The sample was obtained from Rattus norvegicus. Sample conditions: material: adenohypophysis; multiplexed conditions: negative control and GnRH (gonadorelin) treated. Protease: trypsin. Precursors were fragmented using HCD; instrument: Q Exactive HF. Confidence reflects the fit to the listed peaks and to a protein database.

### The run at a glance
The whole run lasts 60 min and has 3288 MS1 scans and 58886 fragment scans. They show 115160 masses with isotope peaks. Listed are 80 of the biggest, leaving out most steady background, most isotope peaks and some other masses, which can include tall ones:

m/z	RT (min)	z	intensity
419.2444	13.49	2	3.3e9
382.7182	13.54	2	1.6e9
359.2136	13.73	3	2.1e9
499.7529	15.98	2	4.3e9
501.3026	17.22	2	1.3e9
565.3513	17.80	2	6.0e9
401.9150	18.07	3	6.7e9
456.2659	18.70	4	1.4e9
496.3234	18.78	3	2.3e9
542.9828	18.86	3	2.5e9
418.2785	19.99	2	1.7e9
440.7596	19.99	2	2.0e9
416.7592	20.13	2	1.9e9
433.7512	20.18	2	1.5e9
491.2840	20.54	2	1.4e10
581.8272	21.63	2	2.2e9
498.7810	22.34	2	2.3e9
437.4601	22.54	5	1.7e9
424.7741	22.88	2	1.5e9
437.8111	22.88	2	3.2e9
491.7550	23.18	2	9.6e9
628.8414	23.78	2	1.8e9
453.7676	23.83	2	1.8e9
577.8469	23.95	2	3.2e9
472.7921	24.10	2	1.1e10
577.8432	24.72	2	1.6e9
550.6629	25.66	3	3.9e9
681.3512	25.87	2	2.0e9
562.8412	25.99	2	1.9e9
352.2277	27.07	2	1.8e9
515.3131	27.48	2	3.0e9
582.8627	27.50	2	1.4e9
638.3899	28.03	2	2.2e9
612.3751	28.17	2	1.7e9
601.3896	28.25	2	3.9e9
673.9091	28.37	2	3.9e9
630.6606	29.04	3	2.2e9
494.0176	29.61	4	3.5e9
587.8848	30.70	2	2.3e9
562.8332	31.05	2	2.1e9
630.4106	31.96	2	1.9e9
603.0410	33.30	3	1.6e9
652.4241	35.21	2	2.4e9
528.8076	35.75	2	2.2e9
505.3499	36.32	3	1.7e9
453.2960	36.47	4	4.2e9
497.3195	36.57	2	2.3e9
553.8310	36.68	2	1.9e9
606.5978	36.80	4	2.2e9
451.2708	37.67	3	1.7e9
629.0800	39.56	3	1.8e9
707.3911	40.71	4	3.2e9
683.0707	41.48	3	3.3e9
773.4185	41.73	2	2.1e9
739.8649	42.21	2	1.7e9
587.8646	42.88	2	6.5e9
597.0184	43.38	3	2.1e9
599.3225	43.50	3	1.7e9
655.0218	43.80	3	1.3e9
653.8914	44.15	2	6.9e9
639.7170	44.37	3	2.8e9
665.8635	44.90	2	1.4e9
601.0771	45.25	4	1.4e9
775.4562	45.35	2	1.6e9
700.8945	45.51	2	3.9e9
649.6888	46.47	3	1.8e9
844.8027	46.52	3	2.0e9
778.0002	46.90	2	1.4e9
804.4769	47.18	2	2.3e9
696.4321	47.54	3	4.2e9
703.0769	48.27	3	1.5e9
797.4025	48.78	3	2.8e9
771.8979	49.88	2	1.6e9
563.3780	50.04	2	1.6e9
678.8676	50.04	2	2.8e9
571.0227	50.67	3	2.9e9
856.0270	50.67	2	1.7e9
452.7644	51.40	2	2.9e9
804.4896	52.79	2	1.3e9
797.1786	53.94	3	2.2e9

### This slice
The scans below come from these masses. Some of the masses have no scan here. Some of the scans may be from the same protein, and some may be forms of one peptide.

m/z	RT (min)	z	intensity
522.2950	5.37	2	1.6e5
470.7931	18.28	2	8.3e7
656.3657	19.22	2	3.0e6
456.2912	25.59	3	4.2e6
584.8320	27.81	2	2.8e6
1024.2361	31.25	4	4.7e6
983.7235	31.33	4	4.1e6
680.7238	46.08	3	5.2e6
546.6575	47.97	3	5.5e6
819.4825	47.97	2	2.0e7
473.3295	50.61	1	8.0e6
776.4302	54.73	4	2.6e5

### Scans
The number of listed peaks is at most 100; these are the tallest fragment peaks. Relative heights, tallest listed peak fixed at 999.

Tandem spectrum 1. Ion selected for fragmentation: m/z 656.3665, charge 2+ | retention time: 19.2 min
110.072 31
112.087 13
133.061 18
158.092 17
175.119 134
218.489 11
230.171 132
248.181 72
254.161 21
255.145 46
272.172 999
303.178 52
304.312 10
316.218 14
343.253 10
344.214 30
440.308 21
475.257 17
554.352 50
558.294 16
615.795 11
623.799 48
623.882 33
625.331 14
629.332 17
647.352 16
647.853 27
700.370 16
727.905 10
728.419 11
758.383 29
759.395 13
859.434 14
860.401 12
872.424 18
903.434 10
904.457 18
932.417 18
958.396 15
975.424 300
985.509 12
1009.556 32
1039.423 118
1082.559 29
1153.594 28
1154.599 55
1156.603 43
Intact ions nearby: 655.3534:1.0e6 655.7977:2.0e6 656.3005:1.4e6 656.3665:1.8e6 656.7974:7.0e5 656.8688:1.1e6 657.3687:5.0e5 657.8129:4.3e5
Annotated peaks: 175.12: y1+ +R, 303.18: y2+ +Q, 758.38: y6+, 872.42: y7+ +N, 985.51: y8+ +L, 440.31: b2+ +(tmt)-PL, 554.35: b3+ +N, 1009.56: b7+, 158.09: y1-NH3+, 647.85: prec-NH3++, 112.09: immonium R-NH3, 230.17: whole tag
Best hit: (tmt)-PLNPTQEQR (99%)
Source protein: Insulin receptor substrate 4 (AABR07040887.1, A0ABK0LYC9)

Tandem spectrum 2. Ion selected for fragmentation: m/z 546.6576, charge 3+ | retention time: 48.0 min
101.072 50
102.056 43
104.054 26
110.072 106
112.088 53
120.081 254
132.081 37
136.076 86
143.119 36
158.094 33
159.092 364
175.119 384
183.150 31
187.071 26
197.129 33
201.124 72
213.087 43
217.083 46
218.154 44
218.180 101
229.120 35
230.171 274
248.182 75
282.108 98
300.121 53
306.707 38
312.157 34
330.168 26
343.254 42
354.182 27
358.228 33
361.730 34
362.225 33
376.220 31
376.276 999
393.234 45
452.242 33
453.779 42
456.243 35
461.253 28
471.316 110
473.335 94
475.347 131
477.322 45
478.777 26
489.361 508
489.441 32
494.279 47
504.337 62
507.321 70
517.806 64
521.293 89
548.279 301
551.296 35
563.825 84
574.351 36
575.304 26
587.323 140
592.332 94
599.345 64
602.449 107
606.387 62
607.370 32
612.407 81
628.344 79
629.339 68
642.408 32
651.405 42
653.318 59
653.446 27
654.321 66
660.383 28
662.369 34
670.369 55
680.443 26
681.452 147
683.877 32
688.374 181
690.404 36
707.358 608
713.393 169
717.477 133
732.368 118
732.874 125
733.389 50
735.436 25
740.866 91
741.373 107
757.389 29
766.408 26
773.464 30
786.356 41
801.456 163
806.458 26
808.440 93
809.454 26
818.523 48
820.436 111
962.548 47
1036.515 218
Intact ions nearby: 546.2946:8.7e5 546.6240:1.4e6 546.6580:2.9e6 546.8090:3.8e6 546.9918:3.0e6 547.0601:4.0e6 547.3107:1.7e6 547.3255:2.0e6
Annotated peaks: 376.28: y1+ +K(tmt), 489.36: y2+ +L, 602.45: y3+ +L, 717.48: y4+ +D, 818.52: y5+ +T, 393.23: b1+ +(tmt)-Y, 521.29: b2+ +Q, 592.33: b3+ +A, 707.36: b4+ +D, 820.44: b5+ +I, 1036.52: b7+ +TD, 575.30: b3-NH3+, 312.16: internal DIT-H2O, 330.17: internal DIT, 101.07: immonium Q, 136.08: immonium Y, 230.17: whole tag
Best hit: (tmt)-YQADITDLLK(tmt) (99%)
Source protein: Metastasis-associated protein MTA1 (Mta1, Q62599)
Probably mixed in: (tmt)-LEDTLWAGLTDQHVK(tmt), charge 4, m/z 546.81; its peaks: 475.35: y2+, 587.32: b3+, 612.41: y3+, 688.37: b4+, 801.46: b5+

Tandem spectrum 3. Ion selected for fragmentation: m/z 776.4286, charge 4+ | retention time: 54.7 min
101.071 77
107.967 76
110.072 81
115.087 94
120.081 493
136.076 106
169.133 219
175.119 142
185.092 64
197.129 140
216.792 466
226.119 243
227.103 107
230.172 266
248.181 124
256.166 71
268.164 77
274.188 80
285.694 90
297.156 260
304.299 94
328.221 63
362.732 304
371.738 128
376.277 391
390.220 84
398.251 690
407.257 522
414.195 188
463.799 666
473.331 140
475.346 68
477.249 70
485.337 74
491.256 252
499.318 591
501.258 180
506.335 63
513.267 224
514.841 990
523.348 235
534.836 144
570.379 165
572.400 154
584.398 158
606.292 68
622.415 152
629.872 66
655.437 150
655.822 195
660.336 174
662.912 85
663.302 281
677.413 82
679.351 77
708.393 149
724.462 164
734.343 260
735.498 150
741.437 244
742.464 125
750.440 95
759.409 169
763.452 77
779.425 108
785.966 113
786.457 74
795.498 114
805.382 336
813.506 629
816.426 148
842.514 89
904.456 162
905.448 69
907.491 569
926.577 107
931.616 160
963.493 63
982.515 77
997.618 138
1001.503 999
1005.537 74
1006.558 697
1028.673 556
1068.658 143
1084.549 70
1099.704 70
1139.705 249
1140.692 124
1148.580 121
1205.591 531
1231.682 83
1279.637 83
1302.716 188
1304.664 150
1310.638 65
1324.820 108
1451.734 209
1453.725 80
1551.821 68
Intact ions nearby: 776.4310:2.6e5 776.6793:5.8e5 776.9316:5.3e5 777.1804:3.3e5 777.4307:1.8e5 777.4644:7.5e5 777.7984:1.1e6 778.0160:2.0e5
Annotated peaks: 175.12: y1+ +R, 491.26: y5+, 606.29: y6+ +D, 663.30: y7+ +G, 734.34: y8+ +A, 805.38: y9+ +A, 904.46: y10+ +V, 1001.50: y11+ +P, 501.26: y11++, 1148.58: y12+ +F, 1205.59: y13+ +G, 1304.66: y14+ +V, 1451.73: y15+ +F, 982.52: y21++, 485.34: b3+ +(tmt)-ALA, 584.40: b4+ +V, 655.44: b5+ +A, 742.46: b6+ +S, 813.51: b7+ +A, 926.58: b8+ +L, 997.62: b9+ +A, 1068.66: b10+ +A, 1139.71: b11+ +A, 724.46: b6-H2O+, 795.50: b7-H2O+, 256.17: internal ALA, 268.16: internal PVA, 513.27: internal PSTGAV, 120.08: immonium F, 230.17: whole tag
Best hit: (tmt)-ALAVASALAAAPSTGAVFVGFPVAAGDSASAR (99%)
Source protein: Insulin receptor substrate 4 (AABR07040887.1, A0ABK0LYC9)

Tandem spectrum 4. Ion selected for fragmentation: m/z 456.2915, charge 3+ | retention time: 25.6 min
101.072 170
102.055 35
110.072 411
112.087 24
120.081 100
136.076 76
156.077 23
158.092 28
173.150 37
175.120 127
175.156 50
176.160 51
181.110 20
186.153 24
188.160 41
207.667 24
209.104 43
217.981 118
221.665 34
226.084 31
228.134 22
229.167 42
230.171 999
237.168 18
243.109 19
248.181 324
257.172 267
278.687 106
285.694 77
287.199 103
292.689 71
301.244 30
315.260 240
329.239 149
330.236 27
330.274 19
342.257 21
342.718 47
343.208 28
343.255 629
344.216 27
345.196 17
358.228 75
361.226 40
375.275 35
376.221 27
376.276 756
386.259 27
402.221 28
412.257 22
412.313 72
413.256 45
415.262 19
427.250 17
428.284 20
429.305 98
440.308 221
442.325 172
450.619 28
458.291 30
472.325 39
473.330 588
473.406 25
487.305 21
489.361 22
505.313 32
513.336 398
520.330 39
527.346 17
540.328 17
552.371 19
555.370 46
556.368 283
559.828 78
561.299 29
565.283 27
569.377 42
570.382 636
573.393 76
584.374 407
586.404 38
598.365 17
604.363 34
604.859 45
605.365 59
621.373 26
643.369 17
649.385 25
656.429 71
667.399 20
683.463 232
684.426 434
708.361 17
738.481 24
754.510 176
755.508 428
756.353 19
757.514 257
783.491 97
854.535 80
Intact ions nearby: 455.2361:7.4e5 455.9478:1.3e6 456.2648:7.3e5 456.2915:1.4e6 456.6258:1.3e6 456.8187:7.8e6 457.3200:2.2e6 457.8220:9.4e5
Annotated peaks: 376.28: y1+ +K(tmt), 513.34: y2+ +H, 257.17: y2++, 584.37: y3+ +A, 292.69: y3++, 329.24: b1+ +(tmt)-V, 442.33: b2+ +L, 556.37: b3+ +N, 684.43: b4+ +Q, 783.49: b5+ +V, 854.54: b6+ +A, 667.40: b4-NH3+, 301.24: a1+, 656.43: a4+, 450.62: prec-NH3+++, 101.07: immonium Q, 110.07: immonium H, 230.17: whole tag
Best hit: (tmt)-VLNQVAHK(tmt) (99%)
Source protein: Large ribosomal subunit protein uL16m (Mrpl16, Q5M818)

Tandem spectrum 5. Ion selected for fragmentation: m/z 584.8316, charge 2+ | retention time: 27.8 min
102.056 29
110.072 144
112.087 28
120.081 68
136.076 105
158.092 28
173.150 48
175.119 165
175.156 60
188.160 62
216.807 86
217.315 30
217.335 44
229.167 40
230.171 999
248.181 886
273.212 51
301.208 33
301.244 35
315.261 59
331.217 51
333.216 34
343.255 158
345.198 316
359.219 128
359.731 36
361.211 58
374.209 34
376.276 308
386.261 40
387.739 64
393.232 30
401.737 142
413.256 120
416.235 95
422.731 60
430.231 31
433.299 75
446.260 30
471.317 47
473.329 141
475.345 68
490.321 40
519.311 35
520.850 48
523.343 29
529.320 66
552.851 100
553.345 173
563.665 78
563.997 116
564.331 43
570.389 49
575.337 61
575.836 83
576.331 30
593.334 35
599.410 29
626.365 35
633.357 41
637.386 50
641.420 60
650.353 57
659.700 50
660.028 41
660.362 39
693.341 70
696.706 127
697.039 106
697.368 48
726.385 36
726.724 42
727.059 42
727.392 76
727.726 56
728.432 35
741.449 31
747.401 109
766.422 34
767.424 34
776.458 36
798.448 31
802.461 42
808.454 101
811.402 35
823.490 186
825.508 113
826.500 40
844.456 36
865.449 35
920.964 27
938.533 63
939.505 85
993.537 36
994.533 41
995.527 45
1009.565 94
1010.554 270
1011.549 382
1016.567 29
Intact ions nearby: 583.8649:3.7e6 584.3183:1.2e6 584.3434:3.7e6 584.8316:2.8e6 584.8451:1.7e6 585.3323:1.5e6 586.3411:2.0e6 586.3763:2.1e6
Annotated peaks: 376.28: y1+ +K(tmt), 433.30: y2+ +G, 490.32: y3+ +G, 637.39: y4+ +F, 808.45: y7+ +GGG, 361.21: b1+ +(tmt)-M, 333.22: a1+, 120.08: immonium F, 230.17: whole tag
Best hit: (tmt)-MGGGFGGK(tmt) (90%)
Source protein: Xanthine dehydrogenase/oxidase (Xdh, P22985)

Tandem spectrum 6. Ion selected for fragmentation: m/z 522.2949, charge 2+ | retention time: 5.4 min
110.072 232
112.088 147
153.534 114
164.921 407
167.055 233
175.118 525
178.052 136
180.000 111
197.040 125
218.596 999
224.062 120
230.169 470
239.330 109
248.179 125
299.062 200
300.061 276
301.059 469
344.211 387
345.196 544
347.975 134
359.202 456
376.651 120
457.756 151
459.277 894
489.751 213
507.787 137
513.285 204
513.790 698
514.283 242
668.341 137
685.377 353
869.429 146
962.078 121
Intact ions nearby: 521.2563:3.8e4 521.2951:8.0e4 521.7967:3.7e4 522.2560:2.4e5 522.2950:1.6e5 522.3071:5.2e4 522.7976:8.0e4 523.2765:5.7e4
Annotated peaks: -
Best hit: unidentified

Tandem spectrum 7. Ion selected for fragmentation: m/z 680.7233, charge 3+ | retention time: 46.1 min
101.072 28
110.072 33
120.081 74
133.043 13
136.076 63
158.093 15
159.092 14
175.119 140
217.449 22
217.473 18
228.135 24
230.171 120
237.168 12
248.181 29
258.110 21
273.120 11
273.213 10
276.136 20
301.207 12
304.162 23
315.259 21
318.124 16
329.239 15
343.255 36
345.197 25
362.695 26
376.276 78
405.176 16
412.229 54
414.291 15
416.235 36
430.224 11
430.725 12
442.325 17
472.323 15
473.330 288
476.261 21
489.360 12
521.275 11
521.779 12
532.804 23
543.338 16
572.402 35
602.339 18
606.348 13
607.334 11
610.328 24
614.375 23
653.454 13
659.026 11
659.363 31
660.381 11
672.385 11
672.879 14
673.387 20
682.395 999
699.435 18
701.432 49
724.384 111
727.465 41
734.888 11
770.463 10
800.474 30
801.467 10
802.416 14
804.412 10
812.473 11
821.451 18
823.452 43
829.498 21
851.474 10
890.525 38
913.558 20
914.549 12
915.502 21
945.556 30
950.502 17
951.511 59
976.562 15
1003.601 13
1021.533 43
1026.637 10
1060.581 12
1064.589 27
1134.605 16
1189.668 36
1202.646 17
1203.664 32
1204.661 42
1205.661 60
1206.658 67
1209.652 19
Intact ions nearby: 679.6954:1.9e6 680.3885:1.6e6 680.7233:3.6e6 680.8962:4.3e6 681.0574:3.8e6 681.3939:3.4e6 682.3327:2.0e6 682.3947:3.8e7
Annotated peaks: 376.28: y1+ +K(tmt), 473.33: y2+ +P, 237.17: y2++, 572.40: y3+ +V, 829.50: y5+ +QE, 976.56: y6+ +F, 345.20: b1+ +(tmt)-D, 724.38: b5+, 823.45: b6+ +V, 951.51: b7+ +Q, 1064.59: b8+ +L, 812.47: y5-NH3+, 405.18: internal FQE, 101.07: immonium Q, 120.08: immonium F, 230.17: whole tag
Best hit: (tmt)-DPPANVQLFQEVPK(tmt) (99%)
Source protein: Xanthine dehydrogenase/oxidase (Xdh, P22985)
Probably mixed in: (tmt)-ADSVVVLLC(cam)R, charge 2, m/z 680.90; its peaks: 175.12: y1+, 416.24: b2+, 602.34: b4+, 800.47: b6+, 913.56: b7+, 945.56: y8+, 1026.64: b8+, 1060.58: y9+

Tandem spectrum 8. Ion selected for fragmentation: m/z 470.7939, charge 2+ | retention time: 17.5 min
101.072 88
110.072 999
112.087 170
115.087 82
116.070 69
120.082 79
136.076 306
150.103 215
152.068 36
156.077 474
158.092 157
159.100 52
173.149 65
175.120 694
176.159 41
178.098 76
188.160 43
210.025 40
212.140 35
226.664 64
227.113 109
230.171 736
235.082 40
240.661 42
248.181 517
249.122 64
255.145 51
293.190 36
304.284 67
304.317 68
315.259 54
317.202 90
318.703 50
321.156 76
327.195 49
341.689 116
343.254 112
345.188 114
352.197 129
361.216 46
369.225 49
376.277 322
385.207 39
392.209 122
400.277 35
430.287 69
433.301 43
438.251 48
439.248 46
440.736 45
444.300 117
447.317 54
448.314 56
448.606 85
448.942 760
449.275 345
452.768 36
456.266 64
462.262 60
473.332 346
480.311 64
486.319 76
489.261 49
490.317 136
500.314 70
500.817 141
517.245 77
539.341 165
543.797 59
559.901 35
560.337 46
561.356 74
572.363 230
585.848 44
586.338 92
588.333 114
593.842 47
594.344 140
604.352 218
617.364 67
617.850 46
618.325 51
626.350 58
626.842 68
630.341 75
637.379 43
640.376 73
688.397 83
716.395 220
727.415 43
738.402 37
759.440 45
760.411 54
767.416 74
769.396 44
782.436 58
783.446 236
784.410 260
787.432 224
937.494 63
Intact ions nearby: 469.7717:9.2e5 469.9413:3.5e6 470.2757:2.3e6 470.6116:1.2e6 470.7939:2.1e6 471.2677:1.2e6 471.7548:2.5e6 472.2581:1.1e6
Annotated peaks: -
Best hit: not identified

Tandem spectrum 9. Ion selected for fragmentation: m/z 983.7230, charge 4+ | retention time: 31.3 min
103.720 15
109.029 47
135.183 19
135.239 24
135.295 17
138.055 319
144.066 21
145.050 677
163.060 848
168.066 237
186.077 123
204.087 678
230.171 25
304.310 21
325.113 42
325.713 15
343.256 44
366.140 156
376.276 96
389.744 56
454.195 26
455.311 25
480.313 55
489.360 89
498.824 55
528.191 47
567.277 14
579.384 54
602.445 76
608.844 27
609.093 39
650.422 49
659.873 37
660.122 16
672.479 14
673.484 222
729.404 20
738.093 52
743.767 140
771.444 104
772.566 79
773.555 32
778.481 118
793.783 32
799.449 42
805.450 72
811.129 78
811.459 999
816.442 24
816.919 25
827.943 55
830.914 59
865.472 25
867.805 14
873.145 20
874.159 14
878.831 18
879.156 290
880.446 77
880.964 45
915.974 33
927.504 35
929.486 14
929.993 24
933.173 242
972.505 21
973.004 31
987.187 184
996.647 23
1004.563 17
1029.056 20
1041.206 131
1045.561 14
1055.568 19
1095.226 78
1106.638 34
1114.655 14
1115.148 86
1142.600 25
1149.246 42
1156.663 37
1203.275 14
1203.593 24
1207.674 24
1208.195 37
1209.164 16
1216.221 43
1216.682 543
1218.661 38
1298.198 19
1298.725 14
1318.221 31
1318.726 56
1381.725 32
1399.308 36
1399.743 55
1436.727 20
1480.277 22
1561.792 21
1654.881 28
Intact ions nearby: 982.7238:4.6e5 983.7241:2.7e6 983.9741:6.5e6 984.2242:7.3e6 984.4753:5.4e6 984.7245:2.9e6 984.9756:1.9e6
Annotated peaks: 376.28: y1+ +K(tmt), 489.36: y2+ +L, 602.45: y3+ +L, 673.48: y4+ +A, 455.31: y6++ +HV, 996.65: y7+ +S, 498.82: y7++, 343.26: b1+ +(tmt)-L, 480.31: b2+ +H, 579.38: b3+ +V, 650.42: b4+ +A, 325.71: b4++, 778.48: b5+ +Q, 389.74: b5++, 1004.56: b7+ +PE, 927.50: b15++, 138.06: oxonium HexNAc fragment, 144.07: oxonium HexNAc fragment, 168.07: oxonium HexNAc-2H2O, 186.08: oxonium HexNAc-H2O, 204.09: oxonium HexNAc, 366.14: oxonium HexHexNAc, 528.19: oxonium Hex2HexNAc, 608.84: Y1++++, 743.77: Y0+++, 811.46: Y1+++, 879.16: Y2+++, 933.17: Y3+++, 987.19: Y4+++, 1041.21: Y5+++, 1115.15: Y0++, 1216.68: Y1++, 1318.22: Y2++, 1480.28: Y4++, 230.17: whole tag, 609.09: Y1++++ iso1, 1318.73: Y2++ iso1
Best hit: (tmt)-LHVAQPEN(HexNAc2Hex8)DSHVALLK(tmt) (90%)
Source protein: GPI inositol-deacylase (Pgap1, Q765A7)

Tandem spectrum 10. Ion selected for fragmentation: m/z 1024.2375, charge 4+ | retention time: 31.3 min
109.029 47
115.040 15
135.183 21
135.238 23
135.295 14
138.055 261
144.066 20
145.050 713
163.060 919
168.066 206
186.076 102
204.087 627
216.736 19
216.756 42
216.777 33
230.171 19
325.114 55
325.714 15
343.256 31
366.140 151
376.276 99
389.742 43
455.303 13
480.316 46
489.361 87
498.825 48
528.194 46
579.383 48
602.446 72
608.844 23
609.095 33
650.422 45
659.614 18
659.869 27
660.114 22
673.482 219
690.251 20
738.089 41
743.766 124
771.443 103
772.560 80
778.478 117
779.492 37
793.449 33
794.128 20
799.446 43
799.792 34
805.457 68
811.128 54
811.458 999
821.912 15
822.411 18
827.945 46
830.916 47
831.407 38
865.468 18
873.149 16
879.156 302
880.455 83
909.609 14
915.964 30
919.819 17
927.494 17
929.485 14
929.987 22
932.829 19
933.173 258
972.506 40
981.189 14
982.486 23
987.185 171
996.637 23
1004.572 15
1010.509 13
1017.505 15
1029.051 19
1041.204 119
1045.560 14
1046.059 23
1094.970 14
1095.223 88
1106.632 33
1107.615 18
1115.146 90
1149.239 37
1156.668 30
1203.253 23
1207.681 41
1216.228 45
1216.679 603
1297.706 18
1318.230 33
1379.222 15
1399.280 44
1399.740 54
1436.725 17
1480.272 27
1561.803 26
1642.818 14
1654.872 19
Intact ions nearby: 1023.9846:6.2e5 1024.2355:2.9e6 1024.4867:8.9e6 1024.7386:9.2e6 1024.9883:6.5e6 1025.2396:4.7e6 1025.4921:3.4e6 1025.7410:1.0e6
Annotated peaks: 376.28: y1+ +K(tmt), 489.36: y2+ +L, 602.45: y3+ +L, 673.48: y4+ +A, 909.61: y6+ +HV, 455.30: y6++, 996.64: y7+ +S, 498.83: y7++, 343.26: b1+ +(tmt)-L, 480.32: b2+ +H, 579.38: b3+ +V, 650.42: b4+ +A, 325.71: b4++, 778.48: b5+ +Q, 389.74: b5++, 1004.57: b7+ +PE, 138.06: oxonium HexNAc fragment, 144.07: oxonium HexNAc fragment, 168.07: oxonium HexNAc-2H2O, 186.08: oxonium HexNAc-H2O, 204.09: oxonium HexNAc, 366.14: oxonium HexHexNAc, 528.19: oxonium Hex2HexNAc, 608.84: Y1++++, 659.61: Y2++++, 743.77: Y0+++, 811.46: Y1+++, 879.16: Y2+++, 933.17: Y3+++, 987.19: Y4+++, 1041.20: Y5+++, 1115.15: Y0++, 1216.68: Y1++, 1318.23: Y2++, 1480.27: Y4++, 230.17: whole tag, 609.10: Y1++++ iso1, 659.87: Y2++++ iso1
Best hit: (tmt)-LHVAQPEN(HexNAc2Hex9)DSHVALLK(tmt) (90%)
Source protein: GPI inositol-deacylase (Pgap1, Q765A7)

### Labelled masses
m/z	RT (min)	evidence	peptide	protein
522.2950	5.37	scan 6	unassigned	-
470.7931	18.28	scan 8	unassigned	-
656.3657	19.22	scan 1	(tmt)-PLNPTQEQR	Insulin receptor substrate 4 (A0ABK0LYC9)
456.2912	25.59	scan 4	(tmt)-VLNQVAHK(tmt)	Mrpl16
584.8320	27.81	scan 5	(tmt)-MGGGFGGK(tmt)	Xdh
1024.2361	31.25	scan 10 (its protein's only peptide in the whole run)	(tmt)-LHVAQPEN(HexNAc2Hex9)DSHVALLK(tmt)	Pgap1 (rests on one peptide)
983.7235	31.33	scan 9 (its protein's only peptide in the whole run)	(tmt)-LHVAQPEN(HexNAc2Hex8)DSHVALLK(tmt)	Pgap1 (rests on one peptide)
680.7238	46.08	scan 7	(tmt)-DPPANVQLFQEVPK(tmt)	Xdh
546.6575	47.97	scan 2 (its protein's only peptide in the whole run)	(tmt)-YQADITDLLK(tmt)	Mta1 (rests on one peptide)
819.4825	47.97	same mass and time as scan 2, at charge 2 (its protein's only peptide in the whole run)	(tmt)-YQADITDLLK(tmt)	Mta1 (rests on one peptide)
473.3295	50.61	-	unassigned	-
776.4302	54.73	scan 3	(tmt)-ALAVASALAAAPSTGAVFVGFPVAAGDSASAR	Insulin receptor substrate 4 (A0ABK0LYC9)

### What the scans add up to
- Scans 1 and 3: 2 peptides of Insulin receptor substrate 4 (AABR07040887.1, A0ABK0LYC9). These scans cover residues 834-842 and 1058-1089 of its 1177 residues.
- Scans 5 and 7: 2 peptides of Xanthine dehydrogenase/oxidase (Xdh, P22985). These scans cover residues 552-565 and 794-801 of its 1331 residues.